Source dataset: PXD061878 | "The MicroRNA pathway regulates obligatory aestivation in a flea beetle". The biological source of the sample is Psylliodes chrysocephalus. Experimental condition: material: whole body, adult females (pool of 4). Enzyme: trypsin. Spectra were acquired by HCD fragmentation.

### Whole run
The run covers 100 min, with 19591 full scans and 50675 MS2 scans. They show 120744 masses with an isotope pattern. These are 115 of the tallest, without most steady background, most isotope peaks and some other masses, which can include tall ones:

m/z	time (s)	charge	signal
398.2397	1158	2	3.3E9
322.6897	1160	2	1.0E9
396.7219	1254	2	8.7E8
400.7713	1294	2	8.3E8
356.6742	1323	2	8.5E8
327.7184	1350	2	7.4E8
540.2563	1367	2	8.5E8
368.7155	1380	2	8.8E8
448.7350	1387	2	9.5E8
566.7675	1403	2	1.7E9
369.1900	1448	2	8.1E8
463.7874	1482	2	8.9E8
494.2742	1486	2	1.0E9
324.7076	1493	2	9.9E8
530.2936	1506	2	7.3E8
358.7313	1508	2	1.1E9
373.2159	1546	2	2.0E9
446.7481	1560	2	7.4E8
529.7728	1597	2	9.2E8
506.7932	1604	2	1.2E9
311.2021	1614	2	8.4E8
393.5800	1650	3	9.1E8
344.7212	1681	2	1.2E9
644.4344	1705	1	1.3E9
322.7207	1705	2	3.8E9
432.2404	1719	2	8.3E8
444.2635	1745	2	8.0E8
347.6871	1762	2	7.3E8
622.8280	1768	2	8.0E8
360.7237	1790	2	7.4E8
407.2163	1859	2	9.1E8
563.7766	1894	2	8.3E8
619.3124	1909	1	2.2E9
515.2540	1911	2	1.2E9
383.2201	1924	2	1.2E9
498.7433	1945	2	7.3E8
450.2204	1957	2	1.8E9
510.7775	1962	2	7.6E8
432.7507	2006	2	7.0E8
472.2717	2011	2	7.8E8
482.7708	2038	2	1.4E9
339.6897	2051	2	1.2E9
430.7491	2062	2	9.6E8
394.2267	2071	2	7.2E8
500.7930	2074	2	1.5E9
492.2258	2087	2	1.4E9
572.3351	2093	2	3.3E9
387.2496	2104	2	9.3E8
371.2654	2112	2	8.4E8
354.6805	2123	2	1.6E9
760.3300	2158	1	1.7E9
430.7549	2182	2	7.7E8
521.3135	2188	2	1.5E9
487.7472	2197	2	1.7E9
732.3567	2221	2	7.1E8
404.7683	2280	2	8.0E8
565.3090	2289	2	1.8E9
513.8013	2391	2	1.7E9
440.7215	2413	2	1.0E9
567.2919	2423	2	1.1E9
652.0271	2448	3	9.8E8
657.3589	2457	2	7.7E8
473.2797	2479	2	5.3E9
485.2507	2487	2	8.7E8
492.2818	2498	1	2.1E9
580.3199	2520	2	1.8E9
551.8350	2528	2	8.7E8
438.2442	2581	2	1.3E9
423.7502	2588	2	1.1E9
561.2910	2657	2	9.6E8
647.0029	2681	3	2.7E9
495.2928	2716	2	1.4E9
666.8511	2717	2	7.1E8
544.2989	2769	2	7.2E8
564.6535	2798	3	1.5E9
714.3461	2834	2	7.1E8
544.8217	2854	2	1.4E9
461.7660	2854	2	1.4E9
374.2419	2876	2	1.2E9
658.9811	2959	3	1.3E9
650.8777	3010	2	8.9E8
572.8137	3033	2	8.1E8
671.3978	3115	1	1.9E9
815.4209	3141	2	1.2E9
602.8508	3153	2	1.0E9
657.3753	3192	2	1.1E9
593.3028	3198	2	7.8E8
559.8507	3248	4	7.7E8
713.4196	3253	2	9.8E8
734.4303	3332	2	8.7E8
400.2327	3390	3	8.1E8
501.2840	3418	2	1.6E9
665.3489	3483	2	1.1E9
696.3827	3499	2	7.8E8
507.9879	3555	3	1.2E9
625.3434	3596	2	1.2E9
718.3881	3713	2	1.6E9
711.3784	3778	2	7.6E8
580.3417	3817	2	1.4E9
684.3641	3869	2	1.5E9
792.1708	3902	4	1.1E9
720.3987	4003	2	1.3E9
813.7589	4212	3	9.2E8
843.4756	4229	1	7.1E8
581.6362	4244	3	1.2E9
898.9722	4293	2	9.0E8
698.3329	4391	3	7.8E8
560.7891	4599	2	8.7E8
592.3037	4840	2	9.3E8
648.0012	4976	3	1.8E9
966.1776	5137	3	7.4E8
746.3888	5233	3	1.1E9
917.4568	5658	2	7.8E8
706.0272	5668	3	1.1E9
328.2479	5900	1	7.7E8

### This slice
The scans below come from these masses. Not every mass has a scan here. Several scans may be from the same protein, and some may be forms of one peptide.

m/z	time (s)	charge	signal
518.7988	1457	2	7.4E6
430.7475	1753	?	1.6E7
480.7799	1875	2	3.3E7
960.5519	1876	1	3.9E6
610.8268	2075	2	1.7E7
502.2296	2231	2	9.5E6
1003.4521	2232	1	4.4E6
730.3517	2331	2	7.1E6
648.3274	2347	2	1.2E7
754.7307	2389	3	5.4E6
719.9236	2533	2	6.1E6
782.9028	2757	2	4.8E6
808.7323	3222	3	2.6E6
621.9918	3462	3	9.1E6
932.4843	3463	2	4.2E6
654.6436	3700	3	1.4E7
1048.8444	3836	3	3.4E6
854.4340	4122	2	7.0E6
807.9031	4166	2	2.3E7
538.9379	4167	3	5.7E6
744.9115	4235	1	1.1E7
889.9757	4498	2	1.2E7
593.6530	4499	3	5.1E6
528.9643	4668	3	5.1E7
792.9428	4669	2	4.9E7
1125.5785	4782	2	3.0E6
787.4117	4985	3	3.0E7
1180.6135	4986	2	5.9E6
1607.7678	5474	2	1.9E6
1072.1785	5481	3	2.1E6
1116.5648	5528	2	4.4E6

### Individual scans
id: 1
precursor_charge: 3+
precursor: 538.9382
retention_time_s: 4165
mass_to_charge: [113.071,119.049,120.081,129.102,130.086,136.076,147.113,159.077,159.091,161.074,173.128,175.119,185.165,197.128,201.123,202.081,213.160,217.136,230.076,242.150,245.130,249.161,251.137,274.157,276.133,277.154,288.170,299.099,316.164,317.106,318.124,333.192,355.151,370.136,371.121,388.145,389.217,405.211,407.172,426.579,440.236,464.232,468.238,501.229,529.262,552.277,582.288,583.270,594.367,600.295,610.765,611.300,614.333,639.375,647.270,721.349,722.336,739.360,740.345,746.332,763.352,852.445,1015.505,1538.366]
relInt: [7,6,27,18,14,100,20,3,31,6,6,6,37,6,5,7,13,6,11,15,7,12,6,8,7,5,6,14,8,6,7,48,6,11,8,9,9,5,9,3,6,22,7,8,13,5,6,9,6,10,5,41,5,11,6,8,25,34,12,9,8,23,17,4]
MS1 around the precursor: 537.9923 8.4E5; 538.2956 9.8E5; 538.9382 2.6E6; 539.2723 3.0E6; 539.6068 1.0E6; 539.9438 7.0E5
Assignments:
147.113 y1
333.192 y2
464.232 y3
611.300 y4
739.360 y5
852.445 y6
1015.505 y7
213.160 b2
529.262 b5
600.295 b6
129.102 y1-H2O
130.086 y1-NH3
316.164 y2-NH3
722.336 y5-NH3
582.288 b6-H2O
583.270 b6-NH3
746.332 b7-NH3
185.165 a2
159.077 int SA
202.081 int NS
230.076 int DN
242.150 int LQ
249.161 int YL-CO
276.133 int QF
277.154 int YL
299.099 int DNS-H2O
317.106 int DNS
318.124 int MW
388.145 int DNSA
389.217 int LQF
405.211 int YLQ
407.172 int QFM
552.277 int YLQF
120.081 immonium F
136.076 immonium Y
159.091 immonium W
Sequences that fit:
1) LVDNSAYLQFMWK [very strong]
Protein: Spectrin alpha chain (PSYICH_LOCUS6512, A0A9P0G8J2)

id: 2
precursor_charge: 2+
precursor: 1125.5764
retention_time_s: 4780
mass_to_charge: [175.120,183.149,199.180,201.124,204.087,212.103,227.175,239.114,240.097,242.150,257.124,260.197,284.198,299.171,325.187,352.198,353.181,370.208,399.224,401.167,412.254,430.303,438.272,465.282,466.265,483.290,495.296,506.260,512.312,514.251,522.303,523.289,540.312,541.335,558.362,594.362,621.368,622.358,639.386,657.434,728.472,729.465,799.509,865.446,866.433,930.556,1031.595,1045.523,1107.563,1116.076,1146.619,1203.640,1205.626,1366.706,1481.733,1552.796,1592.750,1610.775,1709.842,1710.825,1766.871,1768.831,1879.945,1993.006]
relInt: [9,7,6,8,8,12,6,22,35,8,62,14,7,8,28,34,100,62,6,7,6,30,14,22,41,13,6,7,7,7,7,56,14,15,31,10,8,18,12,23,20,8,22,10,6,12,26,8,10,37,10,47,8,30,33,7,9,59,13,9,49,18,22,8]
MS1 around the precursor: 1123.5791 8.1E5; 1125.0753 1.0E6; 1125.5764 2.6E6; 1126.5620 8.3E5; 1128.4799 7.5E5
Assignments:
260.197 y2
430.303 y4
558.362 y5
657.434 y6
728.472 y7
799.509 y8
930.556 y9
1031.595 y10
1146.619 y11
1203.640 y12
1366.706 y13
1481.733 y14
1610.775 y15
1709.842 y16
1766.871 y17
1879.945 y18
257.124 b2
370.208 b3
483.290 b4
540.312 b5
639.386 b6
541.335 y5-NH3
239.114 b2-H2O
240.097 b2-NH3
352.198 b3-H2O
353.181 b3-NH3
465.282 b4-H2O
466.265 b4-NH3
522.303 b5-H2O
523.289 b5-NH3
621.368 b6-H2O
622.358 b6-NH3
865.446 b8-H2O
866.433 b8-NH3
1116.076 precursor-H2O(2+)
199.180 int LL-CO
227.175 int LL
242.150 int QL
284.198 int LLG
299.171 int AVQ
399.224 int LGVE
401.167 int GVED
412.254 int QLLG
Sequences that fit:
1) QQLLGVEDYGDTMAAVQGLLK as its M+1 isotope [very strong]
Protein: Spectrin alpha chain (PSYICH_LOCUS6512, A0A9P0G8J2)

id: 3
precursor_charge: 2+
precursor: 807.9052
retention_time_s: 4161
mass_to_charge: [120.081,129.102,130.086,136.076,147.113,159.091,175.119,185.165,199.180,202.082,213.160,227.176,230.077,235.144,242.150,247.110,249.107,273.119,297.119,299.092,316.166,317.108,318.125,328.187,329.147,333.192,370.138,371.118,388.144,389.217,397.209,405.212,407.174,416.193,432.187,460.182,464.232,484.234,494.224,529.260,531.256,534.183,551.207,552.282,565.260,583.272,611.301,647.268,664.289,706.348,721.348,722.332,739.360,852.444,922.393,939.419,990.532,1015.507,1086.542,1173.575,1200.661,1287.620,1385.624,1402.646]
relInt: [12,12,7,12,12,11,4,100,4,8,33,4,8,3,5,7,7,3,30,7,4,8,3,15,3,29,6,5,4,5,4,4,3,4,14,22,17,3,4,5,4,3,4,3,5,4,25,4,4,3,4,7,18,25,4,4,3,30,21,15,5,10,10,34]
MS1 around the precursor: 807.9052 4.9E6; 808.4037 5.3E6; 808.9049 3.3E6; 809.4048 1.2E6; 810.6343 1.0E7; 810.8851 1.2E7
The same neutral mass as scan 1, at another charge and at about the same time. The peaks in common include that scan's b5, y1, y2, y3, y4, y5, y6 and y7.
Assignments:
147.113 y1
333.192 y2
464.232 y3
611.301 y4
739.360 y5
852.444 y6
1015.507 y7
1086.542 y8
1173.575 y9
1287.620 y10
1402.646 y11
213.160 b2
328.187 b3
529.260 b5
129.102 y1-H2O
130.086 y1-NH3
316.166 y2-NH3
722.332 y5-NH3
1385.624 y11-NH3
583.272 b6-NH3
185.165 a2
202.082 int NS
230.077 int DN
242.150 int LQ
273.119 int NSA
317.108 int DNS
318.125 int MW
329.147 int VDN
388.144 int DNSA
389.217 int LQF
405.212 int YLQ
407.174 int QFM
552.282 int YLQF
120.081 immonium F
136.076 immonium Y
159.091 immonium W
Sequences that fit:
1) LVDNSAYLQFMWK [very strong]
Protein: Spectrin alpha chain (PSYICH_LOCUS6512, A0A9P0G8J2)

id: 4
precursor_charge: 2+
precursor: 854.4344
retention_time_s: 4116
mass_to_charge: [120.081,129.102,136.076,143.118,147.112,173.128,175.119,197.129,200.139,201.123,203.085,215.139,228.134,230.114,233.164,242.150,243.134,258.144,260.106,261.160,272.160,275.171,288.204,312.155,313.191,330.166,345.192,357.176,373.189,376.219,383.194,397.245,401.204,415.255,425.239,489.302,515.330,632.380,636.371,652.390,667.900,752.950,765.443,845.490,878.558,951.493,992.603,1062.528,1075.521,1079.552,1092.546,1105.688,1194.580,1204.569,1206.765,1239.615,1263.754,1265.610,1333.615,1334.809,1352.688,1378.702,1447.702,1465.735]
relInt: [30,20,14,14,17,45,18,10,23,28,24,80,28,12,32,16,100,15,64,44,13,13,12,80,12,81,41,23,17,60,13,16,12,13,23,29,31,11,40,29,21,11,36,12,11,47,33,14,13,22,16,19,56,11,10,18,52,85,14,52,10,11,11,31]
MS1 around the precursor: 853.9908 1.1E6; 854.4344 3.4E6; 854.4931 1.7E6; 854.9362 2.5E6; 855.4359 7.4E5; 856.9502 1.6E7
Assignments:
147.112 y1
275.171 y2
376.219 y3
489.302 y4
636.371 y5
951.493 y7
1079.552 y8
1194.580 y9
1265.610 y10
1378.702 y11
1465.735 y12
243.134 b2
330.166 b3
129.102 y1-H2O
258.144 y2-NH3
1062.528 y8-NH3
312.155 b3-H2O
425.239 b4-H2O
215.139 a2
173.128 int SI-CO
201.123 int SI
230.114 int TQ
233.164 int FL-CO
261.160 int FL
272.160 int SIA
401.204 int ESIA
120.081 immonium F
Sequences that fit:
1) LESIADQWEFLTQK [very strong]
Protein: Spectrin alpha chain (PSYICH_LOCUS6512, A0A9P0G8J2)

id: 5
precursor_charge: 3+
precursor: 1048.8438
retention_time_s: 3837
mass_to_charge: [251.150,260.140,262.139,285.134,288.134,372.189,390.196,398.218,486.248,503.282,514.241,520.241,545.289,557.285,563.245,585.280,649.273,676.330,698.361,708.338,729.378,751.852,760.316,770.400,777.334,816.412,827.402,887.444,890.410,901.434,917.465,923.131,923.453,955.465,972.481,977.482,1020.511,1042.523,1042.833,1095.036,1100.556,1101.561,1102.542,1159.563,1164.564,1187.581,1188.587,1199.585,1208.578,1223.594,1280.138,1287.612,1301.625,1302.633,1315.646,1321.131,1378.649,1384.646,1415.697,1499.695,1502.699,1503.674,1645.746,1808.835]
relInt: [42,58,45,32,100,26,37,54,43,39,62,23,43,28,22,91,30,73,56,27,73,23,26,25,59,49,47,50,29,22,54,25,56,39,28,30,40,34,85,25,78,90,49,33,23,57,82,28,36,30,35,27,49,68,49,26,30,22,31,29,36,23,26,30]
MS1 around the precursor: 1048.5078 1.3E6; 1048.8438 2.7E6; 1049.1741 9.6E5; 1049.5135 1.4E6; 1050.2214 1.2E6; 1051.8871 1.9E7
Assignments:
262.139 y2
390.196 y3
503.282 y4
729.378 y6
816.412 y7
887.444 y8
1187.581 y10
1301.625 y11
1502.699 y13
751.852 y13(2+)
1095.036 y19(2+)
1223.594 y21(2+)
1280.138 y22(2+)
1315.646 y23(2+)
514.241 b5
585.280 b6
698.361 b7
827.402 b8
955.465 b9
1102.542 b10
1159.563 b11
1287.612 b12
1415.697 b13
708.338 b13(2+)
1164.564 b21(2+)
1321.131 b24(2+)
372.189 y3-H2O
486.248 y4-NH3
1499.695 y26-NH3(2+)
1199.585 b22-NH3(2+)
557.285 a6
1042.523 precursor-H2O(3+)
1042.833 precursor-NH3(3+)
285.134 int FH
1188.587 y10 13C
1302.633 y11 13C
Sequences that fit:
1) AGTFHALEQFGQQLLNSNHYASPEIQDK as its M+1 isotope [very strong]
Protein: Spectrin alpha chain (PSYICH_LOCUS6512, A0A9P0G8J2)

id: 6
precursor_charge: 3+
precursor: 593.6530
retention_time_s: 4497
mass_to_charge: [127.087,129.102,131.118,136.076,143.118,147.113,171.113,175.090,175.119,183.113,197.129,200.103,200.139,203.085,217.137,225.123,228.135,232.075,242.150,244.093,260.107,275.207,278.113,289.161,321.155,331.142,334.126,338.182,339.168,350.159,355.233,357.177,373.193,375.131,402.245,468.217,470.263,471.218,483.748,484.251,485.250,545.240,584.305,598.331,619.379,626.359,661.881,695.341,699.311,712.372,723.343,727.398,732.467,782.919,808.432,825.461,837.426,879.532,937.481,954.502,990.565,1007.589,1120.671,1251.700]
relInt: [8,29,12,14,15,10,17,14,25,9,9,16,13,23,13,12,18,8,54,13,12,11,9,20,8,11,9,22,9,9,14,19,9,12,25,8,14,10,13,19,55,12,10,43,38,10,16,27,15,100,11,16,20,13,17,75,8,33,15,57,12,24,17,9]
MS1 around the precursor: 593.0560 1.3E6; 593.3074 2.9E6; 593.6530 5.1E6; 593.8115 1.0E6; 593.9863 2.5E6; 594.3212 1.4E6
Assignments:
175.119 y1
338.182 y2
485.250 y3
242.150 b2
355.233 b3
470.263 b4
598.331 b5
712.372 b6
825.461 b7
954.502 b8
321.155 y2-NH3
468.217 y3-NH3
225.123 b2-NH3
695.341 b6-NH3
808.432 b7-NH3
937.481 b8-NH3
200.139 int NL-CO
228.135 int NL
244.093 int DQ
357.177 int QLD
471.218 int LDQN
136.076 immonium Y
Sequences that fit:
1) LQLDQNLELNLFYR [very strong]
Protein: Spectrin alpha chain (PSYICH_LOCUS6512, A0A9P0G8J2)

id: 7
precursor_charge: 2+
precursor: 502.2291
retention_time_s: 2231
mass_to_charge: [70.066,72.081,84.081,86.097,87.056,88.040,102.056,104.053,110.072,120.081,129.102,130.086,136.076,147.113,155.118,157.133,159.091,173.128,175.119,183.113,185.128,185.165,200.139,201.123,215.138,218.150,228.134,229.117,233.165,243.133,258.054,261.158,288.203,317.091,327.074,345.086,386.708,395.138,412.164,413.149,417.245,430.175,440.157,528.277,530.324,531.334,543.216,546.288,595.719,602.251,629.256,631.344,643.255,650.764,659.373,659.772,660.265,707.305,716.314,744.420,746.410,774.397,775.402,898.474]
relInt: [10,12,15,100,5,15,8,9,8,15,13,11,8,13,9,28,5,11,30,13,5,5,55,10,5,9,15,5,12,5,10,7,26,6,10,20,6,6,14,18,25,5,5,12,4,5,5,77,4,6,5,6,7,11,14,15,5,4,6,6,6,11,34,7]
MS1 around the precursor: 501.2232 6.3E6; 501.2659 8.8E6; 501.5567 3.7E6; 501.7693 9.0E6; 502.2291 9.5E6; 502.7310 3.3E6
Assignments:
175.119 y1
288.203 y2
417.245 y3
546.288 y4
659.373 y5
746.410 y6
258.054 b2
345.086 b3
528.277 y4-H2O
327.074 b3-H2O
440.157 b4-H2O
317.091 a3
86.097 immonium L/I
102.056 immonium E
Sequences that fit:
1) C[Carbamidomethyl]N[Ammonia-loss]SIEEIR [strong]
Protein: Spectrin alpha chain (PSYICH_LOCUS6512, A0A9P0G8J2)

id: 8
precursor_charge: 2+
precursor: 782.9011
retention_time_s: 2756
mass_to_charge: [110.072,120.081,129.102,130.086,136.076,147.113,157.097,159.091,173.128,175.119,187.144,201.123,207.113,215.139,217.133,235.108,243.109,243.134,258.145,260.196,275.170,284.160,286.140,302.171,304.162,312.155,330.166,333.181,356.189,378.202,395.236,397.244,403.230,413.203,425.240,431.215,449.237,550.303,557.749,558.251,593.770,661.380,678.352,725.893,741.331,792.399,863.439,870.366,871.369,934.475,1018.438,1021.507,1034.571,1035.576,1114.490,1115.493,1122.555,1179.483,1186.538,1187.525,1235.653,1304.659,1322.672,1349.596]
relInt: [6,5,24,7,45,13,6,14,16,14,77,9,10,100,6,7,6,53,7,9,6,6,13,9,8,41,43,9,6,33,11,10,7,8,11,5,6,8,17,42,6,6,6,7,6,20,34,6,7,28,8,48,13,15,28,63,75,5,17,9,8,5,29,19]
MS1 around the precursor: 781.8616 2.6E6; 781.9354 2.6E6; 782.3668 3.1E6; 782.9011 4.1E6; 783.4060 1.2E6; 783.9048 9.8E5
Assignments:
175.119 y1
304.162 y2
403.230 y3
550.303 y4
678.352 y5
792.399 y6
863.439 y7
934.475 y8
1021.507 y9
1122.555 y10
1322.672 y12
243.134 b2
330.166 b3
1304.659 y12-H2O
312.155 b3-H2O
425.240 b4-H2O
215.139 a2
302.171 a3
173.128 int SI-CO
201.123 int SI
243.109 int NQ
431.215 int ESIT
120.081 immonium F
Sequences that fit:
1) IESITSAANQFVER [very strong]
Protein: Spectrin alpha chain (PSYICH_LOCUS6512, A0A9P0G8J2)

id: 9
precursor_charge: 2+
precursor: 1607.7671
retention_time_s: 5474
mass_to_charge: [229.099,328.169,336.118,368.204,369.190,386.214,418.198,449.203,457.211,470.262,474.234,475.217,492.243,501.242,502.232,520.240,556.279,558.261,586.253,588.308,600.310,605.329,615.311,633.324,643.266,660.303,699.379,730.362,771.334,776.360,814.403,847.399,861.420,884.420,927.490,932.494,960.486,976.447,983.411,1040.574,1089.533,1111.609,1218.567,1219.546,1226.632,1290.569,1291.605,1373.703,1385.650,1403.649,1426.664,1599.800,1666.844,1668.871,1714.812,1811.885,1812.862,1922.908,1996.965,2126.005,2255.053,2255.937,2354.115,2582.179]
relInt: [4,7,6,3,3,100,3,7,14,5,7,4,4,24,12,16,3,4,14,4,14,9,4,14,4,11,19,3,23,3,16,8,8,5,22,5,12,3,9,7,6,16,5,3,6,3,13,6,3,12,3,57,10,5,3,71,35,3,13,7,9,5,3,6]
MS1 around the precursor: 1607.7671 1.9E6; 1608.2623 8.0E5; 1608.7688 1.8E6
Assignments:
386.214 y3
501.242 y4
600.310 y5
699.379 y6
814.403 y7
927.490 y8
1040.574 y9
1111.609 y10
1226.632 y11
1373.703 y12
1599.800 y14
1714.812 y15
1811.885 y16
1996.965 y18
2126.005 y19
2255.053 y20
2354.115 y21
1291.605 y23(2+)
520.240 b5
633.324 b6
861.420 b8
960.486 b9
1089.533 b10
1218.567 b11
1403.649 b13
368.204 y3-H2O
369.190 y3-NH3
1922.908 y17-NH3
502.232 b5-H2O
615.311 b6-H2O
1385.650 b13-H2O
492.243 a5
605.329 a6
932.494 a9
229.099 int PM
328.169 int PMV
336.118 int GYD
449.203 int LGYD
457.211 int DLPM
586.253 int PMVEE
Sequences that fit:
1) ALGYDLPMVEEGQPDPEFDAILDVVDPNR [very strong]
Protein: Spectrin alpha chain (PSYICH_LOCUS6512, A0A9P0G8J2)

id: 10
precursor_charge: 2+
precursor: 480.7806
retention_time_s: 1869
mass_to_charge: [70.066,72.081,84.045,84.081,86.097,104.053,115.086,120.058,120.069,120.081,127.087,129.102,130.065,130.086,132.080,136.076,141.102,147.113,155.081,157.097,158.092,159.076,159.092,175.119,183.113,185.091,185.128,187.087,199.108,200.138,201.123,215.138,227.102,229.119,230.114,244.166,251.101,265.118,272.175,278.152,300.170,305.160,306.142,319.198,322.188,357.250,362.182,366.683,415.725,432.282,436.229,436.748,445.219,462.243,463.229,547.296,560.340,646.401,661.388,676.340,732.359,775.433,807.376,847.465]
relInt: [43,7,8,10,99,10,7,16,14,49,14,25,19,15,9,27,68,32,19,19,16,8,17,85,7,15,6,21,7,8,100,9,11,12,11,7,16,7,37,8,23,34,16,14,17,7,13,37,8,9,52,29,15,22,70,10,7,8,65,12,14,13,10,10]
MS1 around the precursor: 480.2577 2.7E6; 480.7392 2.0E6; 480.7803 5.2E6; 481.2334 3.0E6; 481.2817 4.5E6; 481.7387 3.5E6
Assignments:
147.113 y1
319.198 y3
432.282 y4
560.340 y5
661.388 y6
847.465 y7
300.170 b2
129.102 y1-H2O
130.086 y1-NH3
200.138 y2-H2O
201.123 y2-NH3
415.725 y7-NH3(2+)
272.175 a2
84.045 immonium Q-NH3
84.081 immonium K-NH3
86.097 immonium L/I
159.092 immonium W
Sequences that fit:
1) LWTQLTAK [very strong]
Protein: Spectrin alpha chain (PSYICH_LOCUS6512, A0A9P0G8J2)

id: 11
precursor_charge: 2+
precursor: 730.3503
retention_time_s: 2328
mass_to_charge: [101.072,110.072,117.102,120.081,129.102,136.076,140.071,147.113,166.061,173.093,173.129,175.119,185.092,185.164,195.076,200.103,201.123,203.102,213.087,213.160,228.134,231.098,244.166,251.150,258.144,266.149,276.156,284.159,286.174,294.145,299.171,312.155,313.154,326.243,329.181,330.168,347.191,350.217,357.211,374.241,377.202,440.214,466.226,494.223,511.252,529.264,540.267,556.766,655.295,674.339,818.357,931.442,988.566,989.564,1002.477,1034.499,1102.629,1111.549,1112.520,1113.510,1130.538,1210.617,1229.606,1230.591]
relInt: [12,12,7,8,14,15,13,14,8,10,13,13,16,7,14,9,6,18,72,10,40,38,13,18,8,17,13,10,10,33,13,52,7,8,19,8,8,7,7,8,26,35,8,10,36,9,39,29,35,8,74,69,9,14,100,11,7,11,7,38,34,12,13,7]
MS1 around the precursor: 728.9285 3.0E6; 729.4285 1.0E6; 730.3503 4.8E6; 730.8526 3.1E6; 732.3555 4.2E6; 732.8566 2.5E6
Assignments:
147.113 y1
276.156 y2
377.202 y3
540.267 y4
655.295 y5
818.357 y6
931.442 y7
466.226 y7(2+)
1002.477 y8
1130.538 y9
1229.606 y10
231.098 b2
330.168 b3
529.264 b5
129.102 y1-H2O
258.144 y2-H2O
1112.520 y9-H2O
1113.510 y9-NH3
556.766 y9-H2O(2+)
213.087 b2-H2O
312.155 b3-H2O
440.214 b4-H2O
511.252 b5-H2O
203.102 a2
173.129 int TV-CO
200.103 int QA
201.123 int TV
228.134 int VQ
299.171 int VQA
329.181 int TVQ
101.072 immonium Q
136.076 immonium Y
Sequences that fit:
1) ETVQALYDYTEK [very strong]
Protein: Spectrin alpha chain (PSYICH_LOCUS6512, A0A9P0G8J2)

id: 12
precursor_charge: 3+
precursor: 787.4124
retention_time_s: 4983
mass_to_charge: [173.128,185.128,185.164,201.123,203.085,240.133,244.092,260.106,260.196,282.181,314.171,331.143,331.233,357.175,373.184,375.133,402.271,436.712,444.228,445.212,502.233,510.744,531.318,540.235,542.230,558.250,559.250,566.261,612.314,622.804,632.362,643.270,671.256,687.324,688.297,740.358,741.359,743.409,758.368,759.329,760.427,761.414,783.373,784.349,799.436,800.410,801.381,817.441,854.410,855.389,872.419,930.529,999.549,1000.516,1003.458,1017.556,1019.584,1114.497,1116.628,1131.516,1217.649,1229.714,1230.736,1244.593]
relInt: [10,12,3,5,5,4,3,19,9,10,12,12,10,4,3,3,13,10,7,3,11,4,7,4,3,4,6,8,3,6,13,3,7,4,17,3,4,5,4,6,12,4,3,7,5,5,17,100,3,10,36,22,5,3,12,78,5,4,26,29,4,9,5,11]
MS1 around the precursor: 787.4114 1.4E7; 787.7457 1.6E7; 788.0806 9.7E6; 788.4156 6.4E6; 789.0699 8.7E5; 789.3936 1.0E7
Assignments:
260.196 y2
331.233 y3
402.271 y4
531.318 y5
632.362 y6
760.427 y7
817.441 y8
930.529 y9
1017.556 y10
1116.628 y11
1229.714 y12
185.128 b2
314.171 b3
445.212 b4
559.250 b5
688.297 b6
801.381 b7
872.419 b8
1003.458 b9
1131.516 b10
1244.593 b11
799.436 y8-H2O
800.410 y8-NH3
999.549 y10-H2O
542.230 b5-NH3
783.373 b7-H2O
784.349 b7-NH3
854.410 b8-H2O
855.389 b8-NH3
1114.497 b10-NH3
173.128 int SL-CO
201.123 int SL
203.085 int AM
244.092 int NE
260.106 int MQ
331.143 int AMQ
357.175 int NEI
375.133 int EMN
444.228 int IAMQ
Sequences that fit:
1) LAEMNEIAMQLVSLGQTEAALK [very strong]
Protein: Spectrin alpha chain (PSYICH_LOCUS6512, A0A9P0G8J2)

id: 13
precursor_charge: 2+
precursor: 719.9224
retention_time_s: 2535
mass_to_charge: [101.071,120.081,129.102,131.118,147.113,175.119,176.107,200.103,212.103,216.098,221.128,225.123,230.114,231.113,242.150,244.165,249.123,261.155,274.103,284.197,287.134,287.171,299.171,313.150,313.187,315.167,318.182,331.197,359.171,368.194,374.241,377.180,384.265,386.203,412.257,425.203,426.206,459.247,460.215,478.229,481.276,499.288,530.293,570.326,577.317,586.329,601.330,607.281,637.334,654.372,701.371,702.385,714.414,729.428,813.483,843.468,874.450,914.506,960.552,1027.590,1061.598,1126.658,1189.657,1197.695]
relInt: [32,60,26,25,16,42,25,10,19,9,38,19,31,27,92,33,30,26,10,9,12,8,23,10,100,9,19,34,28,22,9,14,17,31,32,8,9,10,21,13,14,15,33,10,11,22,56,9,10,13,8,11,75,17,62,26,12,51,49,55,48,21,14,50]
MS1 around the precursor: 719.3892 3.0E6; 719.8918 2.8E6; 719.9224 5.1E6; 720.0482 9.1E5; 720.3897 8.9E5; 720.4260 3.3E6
Assignments:
147.113 y1
261.155 y2
374.241 y3
729.428 y7
843.468 y8
914.506 y9
1027.590 y10
1126.658 y11
1197.695 y12
242.150 b2
313.187 b3
412.257 b4
129.102 y1-H2O
225.123 b2-NH3
284.197 int AVL
299.171 int QAV
101.071 immonium Q
Sequences that fit:
1) IQAVLANGANLINK [very strong]
Protein: Spectrin alpha chain (PSYICH_LOCUS6512, A0A9P0G8J2)

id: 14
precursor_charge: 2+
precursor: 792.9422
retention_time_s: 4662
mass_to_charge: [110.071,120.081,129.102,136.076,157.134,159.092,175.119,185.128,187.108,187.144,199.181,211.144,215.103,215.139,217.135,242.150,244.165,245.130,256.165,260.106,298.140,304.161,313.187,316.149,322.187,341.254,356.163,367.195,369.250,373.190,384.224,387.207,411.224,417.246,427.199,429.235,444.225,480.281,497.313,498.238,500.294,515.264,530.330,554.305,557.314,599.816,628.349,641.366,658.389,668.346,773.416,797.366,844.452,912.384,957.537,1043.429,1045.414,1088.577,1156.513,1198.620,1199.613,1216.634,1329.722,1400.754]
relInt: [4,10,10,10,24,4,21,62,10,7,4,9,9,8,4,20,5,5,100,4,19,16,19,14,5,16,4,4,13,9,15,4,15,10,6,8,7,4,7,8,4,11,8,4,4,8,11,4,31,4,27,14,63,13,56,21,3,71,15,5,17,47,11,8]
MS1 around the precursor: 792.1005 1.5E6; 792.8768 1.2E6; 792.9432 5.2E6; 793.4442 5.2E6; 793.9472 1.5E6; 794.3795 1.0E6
Assignments:
175.119 y1
304.161 y2
417.246 y3
530.330 y4
658.389 y5
773.416 y6
844.452 y7
957.537 y8
1088.577 y9
1216.634 y10
1329.722 y11
1400.754 y12
185.128 b2
256.165 b3
369.250 b4
497.313 b5
628.349 b6
641.366 y5-NH3
1198.620 y10-H2O
1199.613 y10-NH3
599.816 y10-H2O(2+)
480.281 b5-NH3
157.134 a2
341.254 a4
217.135 int ML-CO
242.150 int LQ
245.130 int ML
260.106 int QM
313.187 int ALQ
373.190 int LQM
384.224 int AALQ
444.225 int ALQM
Sequences that fit:
1) IAALQMLADQLIER [very strong]
Protein: Spectrin alpha chain (PSYICH_LOCUS6512, A0A9P0G8J2)

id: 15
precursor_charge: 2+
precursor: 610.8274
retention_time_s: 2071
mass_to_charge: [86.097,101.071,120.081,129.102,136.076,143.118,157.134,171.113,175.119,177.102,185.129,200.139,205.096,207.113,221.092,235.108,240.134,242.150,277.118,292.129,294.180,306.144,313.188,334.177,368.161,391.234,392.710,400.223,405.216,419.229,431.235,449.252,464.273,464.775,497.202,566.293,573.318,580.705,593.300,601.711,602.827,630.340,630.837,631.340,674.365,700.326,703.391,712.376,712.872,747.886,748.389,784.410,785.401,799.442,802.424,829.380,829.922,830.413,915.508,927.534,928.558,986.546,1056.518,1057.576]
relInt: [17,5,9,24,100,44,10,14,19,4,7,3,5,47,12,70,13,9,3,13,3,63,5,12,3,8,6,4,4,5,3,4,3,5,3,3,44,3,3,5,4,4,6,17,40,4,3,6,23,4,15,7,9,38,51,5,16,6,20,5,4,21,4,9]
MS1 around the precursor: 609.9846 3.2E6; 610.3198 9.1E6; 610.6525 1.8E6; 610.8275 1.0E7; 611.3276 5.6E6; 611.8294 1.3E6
Assignments:
175.119 y1
573.318 y5
674.365 y6
802.424 y7
915.508 y8
986.546 y9
1057.576 y10
235.108 b2
306.144 b3
419.229 b4
784.410 y7-H2O
785.401 y7-NH3
392.710 y7-H2O(2+)
449.252 y8-H2O(2+)
207.113 a2
391.234 a4
143.118 int AV-CO
157.134 int AL-CO
171.113 int AV
185.129 int AL
242.150 int LQ
313.188 int ALQ
86.097 immonium L/I
101.071 immonium Q
136.076 immonium Y
Sequences that fit:
1) YAALQTPMAVR [very strong]
Protein: Spectrin alpha chain (PSYICH_LOCUS6512, A0A9P0G8J2)

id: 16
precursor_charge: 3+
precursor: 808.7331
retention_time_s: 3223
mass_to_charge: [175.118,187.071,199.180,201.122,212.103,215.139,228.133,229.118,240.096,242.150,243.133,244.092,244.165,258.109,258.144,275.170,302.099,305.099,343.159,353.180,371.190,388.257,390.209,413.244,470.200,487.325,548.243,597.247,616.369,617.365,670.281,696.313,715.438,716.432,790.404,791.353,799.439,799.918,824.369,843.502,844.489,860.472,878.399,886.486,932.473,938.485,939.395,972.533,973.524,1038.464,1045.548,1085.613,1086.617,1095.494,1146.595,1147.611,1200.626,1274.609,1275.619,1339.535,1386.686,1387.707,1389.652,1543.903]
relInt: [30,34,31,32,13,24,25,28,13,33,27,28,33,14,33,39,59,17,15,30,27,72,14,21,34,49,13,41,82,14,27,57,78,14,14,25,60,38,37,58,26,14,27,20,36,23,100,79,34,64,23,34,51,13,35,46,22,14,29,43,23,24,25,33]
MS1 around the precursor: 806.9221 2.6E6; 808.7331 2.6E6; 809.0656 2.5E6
Assignments:
275.170 y2
388.257 y3
487.325 y4
244.165 y4(2+)
616.369 y5
715.438 y6
843.502 y7
972.533 y8
1085.613 y9
1200.626 y10
1386.686 y12
597.247 b5
696.313 b6
824.369 b7
939.395 b8
470.200 b8(2+)
1038.464 b9
1095.494 b10
548.243 b10(2+)
1339.535 b12
670.281 b12(2+)
791.353 b14(2+)
258.144 y2-NH3
413.244 y7-H2O(2+)
187.071 int GE
201.122 int DL-CO
215.139 int LE-CO
228.133 int QV
229.118 int DL
240.096 int EQ-H2O
242.150 int LQ
243.133 int LE
244.092 int QD
258.109 int EQ
302.099 int GED
343.159 int VQD
353.180 int LEQ-H2O
371.190 int LEQ
Sequences that fit:
1) EMHAQVQDVGEDLEQVEVLQK [strong]
Protein: Spectrin alpha chain (PSYICH_LOCUS6512, A0A9P0G8J2)

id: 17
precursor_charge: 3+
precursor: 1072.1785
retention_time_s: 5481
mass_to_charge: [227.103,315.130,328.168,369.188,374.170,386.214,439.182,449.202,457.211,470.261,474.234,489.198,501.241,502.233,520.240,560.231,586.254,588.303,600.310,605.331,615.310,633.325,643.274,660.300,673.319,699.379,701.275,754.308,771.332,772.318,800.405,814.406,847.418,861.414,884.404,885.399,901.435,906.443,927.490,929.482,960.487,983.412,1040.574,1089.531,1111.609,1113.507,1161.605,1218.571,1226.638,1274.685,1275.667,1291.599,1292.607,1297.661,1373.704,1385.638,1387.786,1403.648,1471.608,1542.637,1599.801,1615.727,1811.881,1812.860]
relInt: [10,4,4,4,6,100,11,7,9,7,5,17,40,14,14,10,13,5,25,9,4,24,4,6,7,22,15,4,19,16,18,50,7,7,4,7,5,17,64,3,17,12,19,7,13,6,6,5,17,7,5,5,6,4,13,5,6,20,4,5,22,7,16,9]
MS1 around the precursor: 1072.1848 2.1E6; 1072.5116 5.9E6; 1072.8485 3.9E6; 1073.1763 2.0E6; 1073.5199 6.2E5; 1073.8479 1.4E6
The same neutral mass as scan 9, in a different charge state and at about the same time. Recurring here: scan 9's y8, y9, y10, y11, y12, y14, y16 and y23(2+).
Assignments:
386.214 y3
501.241 y4
600.310 y5
699.379 y6
814.406 y7
927.490 y8
1040.574 y9
1111.609 y10
1226.638 y11
1373.704 y12
1599.801 y14
800.405 y14(2+)
1811.881 y16
906.443 y16(2+)
1291.599 y23(2+)
520.240 b5
633.325 b6
861.414 b8
960.487 b9
1089.531 b10
1218.571 b11
1403.648 b13
1615.727 b15
369.188 y3-NH3
502.233 b5-H2O
615.310 b6-H2O
1385.638 b13-H2O
605.331 a6
227.103 int PE
315.130 int EGQ
328.168 int PMV
374.170 int PEF
439.182 int PDPE
449.202 int LGYD
457.211 int DLPM
489.198 int MVEE
560.231 int PEFDA
586.254 int PMVEE
643.274 int PMVEEG
673.319 int PEFDAI
701.275 int PDPEFD
Sequences that fit:
1) ALGYDLPMVEEGQPDPEFDAILDVVDPNR [very strong]
Protein: Spectrin alpha chain (PSYICH_LOCUS6512, A0A9P0G8J2)

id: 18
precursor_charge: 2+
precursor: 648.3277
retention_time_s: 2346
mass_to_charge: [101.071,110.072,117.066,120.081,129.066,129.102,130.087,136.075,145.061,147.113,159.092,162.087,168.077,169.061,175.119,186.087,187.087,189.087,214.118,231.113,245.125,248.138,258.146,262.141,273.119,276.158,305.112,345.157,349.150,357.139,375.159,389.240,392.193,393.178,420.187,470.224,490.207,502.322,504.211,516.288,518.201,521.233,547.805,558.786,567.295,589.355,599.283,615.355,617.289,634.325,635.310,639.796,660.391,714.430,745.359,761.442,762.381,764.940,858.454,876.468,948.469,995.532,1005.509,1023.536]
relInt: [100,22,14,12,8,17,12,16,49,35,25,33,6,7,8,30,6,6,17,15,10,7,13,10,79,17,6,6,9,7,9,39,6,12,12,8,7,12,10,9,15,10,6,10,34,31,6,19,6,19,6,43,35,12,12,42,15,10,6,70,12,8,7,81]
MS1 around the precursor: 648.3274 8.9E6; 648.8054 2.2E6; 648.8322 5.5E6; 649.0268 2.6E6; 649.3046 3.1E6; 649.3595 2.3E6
Assignments:
147.113 y1
276.158 y2
389.240 y3
502.322 y4
589.355 y5
660.391 y6
761.442 y7
876.468 y8
1023.536 y9
145.061 b2
273.119 b3
420.187 b4
129.102 y1-H2O
130.087 y1-NH3
258.146 y2-H2O
858.454 y8-H2O
567.295 y10-H2O(2+)
117.066 a2
245.125 a3
392.193 a4
186.087 int GQ
101.071 immonium Q
120.081 immonium F
Sequences that fit:
1) SGQFDTASILEK [very strong]
Protein: Spectrin alpha chain (PSYICH_LOCUS6512, A0A9P0G8J2)
Likely also present: VNMAHLAIVGSHVVNGVAR, 3+, precursor 648.69. Ions: y1 175.119, b2 214.118, b3 345.157, y5 516.288, y6 615.355, y7 714.430, y10 995.532

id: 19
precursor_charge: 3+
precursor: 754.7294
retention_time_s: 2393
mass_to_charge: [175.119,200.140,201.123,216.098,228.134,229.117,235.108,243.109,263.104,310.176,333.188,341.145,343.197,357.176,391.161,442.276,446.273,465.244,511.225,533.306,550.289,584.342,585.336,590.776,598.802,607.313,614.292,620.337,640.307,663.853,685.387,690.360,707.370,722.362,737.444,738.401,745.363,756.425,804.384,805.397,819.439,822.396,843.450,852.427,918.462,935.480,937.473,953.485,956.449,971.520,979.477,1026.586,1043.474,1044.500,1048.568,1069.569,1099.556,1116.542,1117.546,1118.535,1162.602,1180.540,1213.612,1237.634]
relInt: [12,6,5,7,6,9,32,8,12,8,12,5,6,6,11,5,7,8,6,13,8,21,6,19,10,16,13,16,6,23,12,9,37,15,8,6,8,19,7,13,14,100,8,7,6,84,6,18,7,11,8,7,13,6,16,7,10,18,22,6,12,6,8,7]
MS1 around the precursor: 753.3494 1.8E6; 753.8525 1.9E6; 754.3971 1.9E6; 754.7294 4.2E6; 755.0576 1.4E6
Assignments:
175.119 y1
333.188 y3
446.273 y4
533.306 y5
620.337 y6
707.370 y7
822.396 y8
935.480 y9
1048.568 y10
1162.602 y11
343.197 b3
584.342 b6
685.387 b7
756.425 b8
843.450 b9
971.520 b10
550.289 b11(2+)
1213.612 b12
607.313 b12(2+)
663.853 b13(2+)
804.384 y8-H2O
918.462 y9-NH3
598.802 b12-NH3(2+)
200.140 int NL-CO
201.123 int SI
216.098 int SQ
228.134 int NL
229.117 int LD
243.109 int QN
357.176 int DAGL
Sequences that fit:
1) KVDAGLTASQQNLLDSSSISAR as its M+1 isotope [very strong]
Protein: Spectrin alpha chain (PSYICH_LOCUS6512, A0A9P0G8J2)

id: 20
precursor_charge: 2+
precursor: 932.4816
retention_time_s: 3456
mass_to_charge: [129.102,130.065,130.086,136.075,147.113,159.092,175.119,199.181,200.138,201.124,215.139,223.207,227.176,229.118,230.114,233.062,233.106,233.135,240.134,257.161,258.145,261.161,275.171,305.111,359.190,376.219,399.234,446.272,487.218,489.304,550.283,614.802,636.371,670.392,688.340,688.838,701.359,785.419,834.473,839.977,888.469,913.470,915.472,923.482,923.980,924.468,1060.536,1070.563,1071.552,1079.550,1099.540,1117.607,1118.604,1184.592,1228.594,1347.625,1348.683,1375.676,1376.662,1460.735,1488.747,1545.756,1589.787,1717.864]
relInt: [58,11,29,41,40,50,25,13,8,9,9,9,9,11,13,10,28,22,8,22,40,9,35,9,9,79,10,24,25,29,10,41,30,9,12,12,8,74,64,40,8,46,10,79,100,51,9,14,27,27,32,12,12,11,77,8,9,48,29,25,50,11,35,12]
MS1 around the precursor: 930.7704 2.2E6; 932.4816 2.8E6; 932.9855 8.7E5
Compared with scan 4, the neutral mass is about 156.09 Da heavier. Recurring here: scan 4's y1, y2, y3, y4, y5 and y8. Moved by the same mass: scan 4's b2 to 399.234 (b3 here).
Assignments:
147.113 y1
275.171 y2
376.219 y3
489.304 y4
636.371 y5
1079.550 y8
399.234 b3
670.392 b6
785.419 b7
913.470 b8
1099.540 b9
550.283 b9(2+)
1228.594 b10
614.802 b10(2+)
1375.676 b11
688.340 b11(2+)
1488.747 b12
1589.787 b13
1717.864 b14
129.102 y1-H2O
130.086 y1-NH3
257.161 y2-H2O
258.145 y2-NH3
359.190 y3-NH3
1071.552 a9
923.482 precursor-H2O(2+)
923.980 precursor-NH3(2+)
201.124 int SI
215.139 int LT
230.114 int TQ
261.161 int FL
159.092 immonium W
688.838 b11(2+) 13C
Sequences that fit:
1) RLESIADQWEFLTQK [very strong]
Protein: Spectrin alpha chain (PSYICH_LOCUS6512, A0A9P0G8J2)

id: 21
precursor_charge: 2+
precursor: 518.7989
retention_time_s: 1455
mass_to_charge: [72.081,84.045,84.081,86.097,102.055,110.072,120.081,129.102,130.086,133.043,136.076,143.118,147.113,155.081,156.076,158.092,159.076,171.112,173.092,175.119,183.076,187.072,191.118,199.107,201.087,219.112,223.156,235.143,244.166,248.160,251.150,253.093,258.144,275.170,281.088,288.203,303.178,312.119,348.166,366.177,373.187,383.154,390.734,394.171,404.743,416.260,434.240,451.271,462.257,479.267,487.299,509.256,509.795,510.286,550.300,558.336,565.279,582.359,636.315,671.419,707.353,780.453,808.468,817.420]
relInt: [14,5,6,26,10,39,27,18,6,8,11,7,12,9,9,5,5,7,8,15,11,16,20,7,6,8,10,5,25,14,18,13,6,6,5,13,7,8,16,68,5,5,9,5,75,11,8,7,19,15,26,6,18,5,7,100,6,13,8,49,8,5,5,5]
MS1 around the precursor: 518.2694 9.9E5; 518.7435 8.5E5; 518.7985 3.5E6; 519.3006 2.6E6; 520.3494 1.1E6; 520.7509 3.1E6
Assignments:
175.119 y1
303.178 y3
416.260 y4
487.299 y5
558.336 y6
671.419 y7
404.743 y8(2+)
462.257 y9(2+)
366.177 b3
550.300 b5
158.092 y1-NH3
348.166 b3-H2O
509.795 precursor-H2O(2+)
510.286 precursor-NH3(2+)
223.156 int HL-CO
251.150 int HL
253.093 int DH
86.097 immonium L/I
110.072 immonium H
Sequences that fit:
1) LDHLAALAGR [very strong]
Protein: Spectrin alpha chain (PSYICH_LOCUS6512, A0A9P0G8J2)
Likely also present: EAEAAMWTK, 2+, precursor 518.74. Ions: y1 147.113, b2 201.087, y2 248.160, y3 434.240, y4 565.279, y5 636.315, y6 707.353

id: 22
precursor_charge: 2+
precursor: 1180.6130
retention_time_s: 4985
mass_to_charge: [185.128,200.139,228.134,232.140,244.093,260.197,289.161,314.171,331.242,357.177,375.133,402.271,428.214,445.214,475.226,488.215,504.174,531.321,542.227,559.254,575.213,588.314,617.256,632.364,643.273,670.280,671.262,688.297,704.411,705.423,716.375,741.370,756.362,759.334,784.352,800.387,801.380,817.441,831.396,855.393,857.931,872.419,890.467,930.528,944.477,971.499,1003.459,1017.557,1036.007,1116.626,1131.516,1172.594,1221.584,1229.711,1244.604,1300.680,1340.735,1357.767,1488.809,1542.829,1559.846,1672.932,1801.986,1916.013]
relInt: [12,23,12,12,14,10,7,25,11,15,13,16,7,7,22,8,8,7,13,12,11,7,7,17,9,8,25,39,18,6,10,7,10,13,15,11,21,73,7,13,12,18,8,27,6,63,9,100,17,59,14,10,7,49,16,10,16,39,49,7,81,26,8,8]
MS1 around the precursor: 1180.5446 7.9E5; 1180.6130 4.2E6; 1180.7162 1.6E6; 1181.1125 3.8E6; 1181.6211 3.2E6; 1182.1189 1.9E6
The same neutral mass as scan 12, in a different charge state and at about the same time. Recurring here: that scan's y2, y4, y6, y8, y9, y10, y11 and y12.
Assignments:
260.197 y2
402.271 y4
632.364 y6
817.441 y8
930.528 y9
1017.557 y10
1116.626 y11
1229.711 y12
1357.767 y13
1488.809 y14
1559.846 y15
1672.932 y16
1801.986 y17
1916.013 y18
185.128 b2
314.171 b3
445.214 b4
559.254 b5
688.297 b6
801.380 b7
872.419 b8
1003.459 b9
1131.516 b10
1244.604 b11
1340.735 y13-NH3
1542.829 y15-NH3
542.227 b5-NH3
784.352 b7-NH3
855.393 b8-NH3
244.093 int NE
357.177 int NEI
375.133 int EMN
428.214 int NEIA
488.215 int MNEI
504.174 int EMNE
Sequences that fit:
1) LAEMNEIAMQLVSLGQTEAALK [very strong]
Protein: Spectrin alpha chain (PSYICH_LOCUS6512, A0A9P0G8J2)

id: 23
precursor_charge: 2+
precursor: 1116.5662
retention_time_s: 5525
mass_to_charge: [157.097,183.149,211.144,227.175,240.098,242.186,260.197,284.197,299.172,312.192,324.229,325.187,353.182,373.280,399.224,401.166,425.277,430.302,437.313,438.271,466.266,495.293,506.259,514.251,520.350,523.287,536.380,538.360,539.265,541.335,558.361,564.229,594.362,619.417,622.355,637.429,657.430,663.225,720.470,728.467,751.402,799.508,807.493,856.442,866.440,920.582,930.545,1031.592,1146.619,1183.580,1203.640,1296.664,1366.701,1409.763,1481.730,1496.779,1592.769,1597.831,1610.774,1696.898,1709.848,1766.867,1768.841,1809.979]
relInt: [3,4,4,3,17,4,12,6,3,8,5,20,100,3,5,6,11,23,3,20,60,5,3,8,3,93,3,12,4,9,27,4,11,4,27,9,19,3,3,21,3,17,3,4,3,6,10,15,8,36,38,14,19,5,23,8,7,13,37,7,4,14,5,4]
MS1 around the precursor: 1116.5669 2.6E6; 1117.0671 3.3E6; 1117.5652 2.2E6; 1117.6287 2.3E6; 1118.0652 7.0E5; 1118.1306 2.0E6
Assignments:
260.197 y2
373.280 y3
430.302 y4
558.361 y5
657.430 y6
728.467 y7
799.508 y8
930.545 y9
1031.592 y10
1146.619 y11
1203.640 y12
1366.701 y13
1481.730 y14
1610.774 y15
1709.848 y16
1766.867 y17
240.098 b2
353.182 b3
466.266 b4
523.287 b5
622.355 b6
751.402 b7
242.186 y2-H2O
541.335 y5-NH3
1592.769 y15-H2O
506.259 b5-NH3
325.187 a3
438.271 a4
495.293 a5
594.362 a6
157.097 int GV
227.175 int LL
284.197 int LLG
299.172 int AVQ
399.224 int LGVE
401.166 int GVED
Sequences that fit:
1) [Gln->pyro-Glu]-QQLLGVEDYGDTMAAVQGLLK [very strong]
Protein: Spectrin alpha chain (PSYICH_LOCUS6512, A0A9P0G8J2)

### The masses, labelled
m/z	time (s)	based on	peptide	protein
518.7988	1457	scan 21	LDHLAALAGR	Spectrin alpha chain (A0A9P0G8J2)
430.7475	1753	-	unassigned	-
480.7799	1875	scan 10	LWTQLTAK	Spectrin alpha chain (A0A9P0G8J2)
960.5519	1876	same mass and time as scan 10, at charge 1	LWTQLTAK	Spectrin alpha chain (A0A9P0G8J2)
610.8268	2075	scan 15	YAALQTPMAVR	Spectrin alpha chain (A0A9P0G8J2)
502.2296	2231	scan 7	C[Carbamidomethyl]N[Ammonia-loss]SIEEIR	Spectrin alpha chain (A0A9P0G8J2)
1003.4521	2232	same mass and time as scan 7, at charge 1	C[Carbamidomethyl]N[Ammonia-loss]SIEEIR	Spectrin alpha chain (A0A9P0G8J2)
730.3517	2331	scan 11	ETVQALYDYTEK	Spectrin alpha chain (A0A9P0G8J2)
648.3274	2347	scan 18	SGQFDTASILEK	Spectrin alpha chain (A0A9P0G8J2)
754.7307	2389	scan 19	KVDAGLTASQQNLLDSSSISAR as its M+1 isotope	Spectrin alpha chain (A0A9P0G8J2)
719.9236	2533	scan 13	IQAVLANGANLINK	Spectrin alpha chain (A0A9P0G8J2)
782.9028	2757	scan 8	IESITSAANQFVER	Spectrin alpha chain (A0A9P0G8J2)
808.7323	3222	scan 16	EMHAQVQDVGEDLEQVEVLQK	Spectrin alpha chain (A0A9P0G8J2)
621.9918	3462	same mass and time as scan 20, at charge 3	RLESIADQWEFLTQK	Spectrin alpha chain (A0A9P0G8J2)
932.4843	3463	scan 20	RLESIADQWEFLTQK	Spectrin alpha chain (A0A9P0G8J2)
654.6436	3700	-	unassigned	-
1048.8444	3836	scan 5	AGTFHALEQFGQQLLNSNHYASPEIQDK as its M+1 isotope	Spectrin alpha chain (A0A9P0G8J2)
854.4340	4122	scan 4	LESIADQWEFLTQK	Spectrin alpha chain (A0A9P0G8J2)
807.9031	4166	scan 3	LVDNSAYLQFMWK	Spectrin alpha chain (A0A9P0G8J2)
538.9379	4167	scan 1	LVDNSAYLQFMWK	Spectrin alpha chain (A0A9P0G8J2)
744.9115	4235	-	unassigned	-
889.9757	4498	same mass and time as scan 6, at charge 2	LQLDQNLELNLFYR	Spectrin alpha chain (A0A9P0G8J2)
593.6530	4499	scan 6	LQLDQNLELNLFYR	Spectrin alpha chain (A0A9P0G8J2)
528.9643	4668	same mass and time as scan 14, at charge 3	IAALQMLADQLIER	Spectrin alpha chain (A0A9P0G8J2)
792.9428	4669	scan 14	IAALQMLADQLIER	Spectrin alpha chain (A0A9P0G8J2)
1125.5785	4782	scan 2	QQLLGVEDYGDTMAAVQGLLK as its M+1 isotope	Spectrin alpha chain (A0A9P0G8J2)
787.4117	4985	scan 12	LAEMNEIAMQLVSLGQTEAALK	Spectrin alpha chain (A0A9P0G8J2)
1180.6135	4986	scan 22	LAEMNEIAMQLVSLGQTEAALK	Spectrin alpha chain (A0A9P0G8J2)
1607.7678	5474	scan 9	ALGYDLPMVEEGQPDPEFDAILDVVDPNR	Spectrin alpha chain (A0A9P0G8J2)
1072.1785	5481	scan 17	ALGYDLPMVEEGQPDPEFDAILDVVDPNR	Spectrin alpha chain (A0A9P0G8J2)
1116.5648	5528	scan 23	[Gln->pyro-Glu]-QQLLGVEDYGDTMAAVQGLLK	Spectrin alpha chain (A0A9P0G8J2)

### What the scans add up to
- Scans 1, 2, 3, 4, 5, 6, 7, 8, 9, 10, 11, 12, 13, 14, 15, 16, 17, 18, 19, 20, 21, 22 and 23: 19 peptides of Spectrin alpha chain (PSYICH_LOCUS6512, A0A9P0G8J2). These scans cover residues 738-751, 770-780, 974-985, 1027-1048, 1094-1114, 1130-1151, 1268-1275, 1340-1367, 1387-1400, 1449-1462, 1554-1567, 1580-1594, 1675-1686, 1838-1858, 1906-1915, 1920-1932, 2068-2075 and 2296-2324 of its 2415 residues.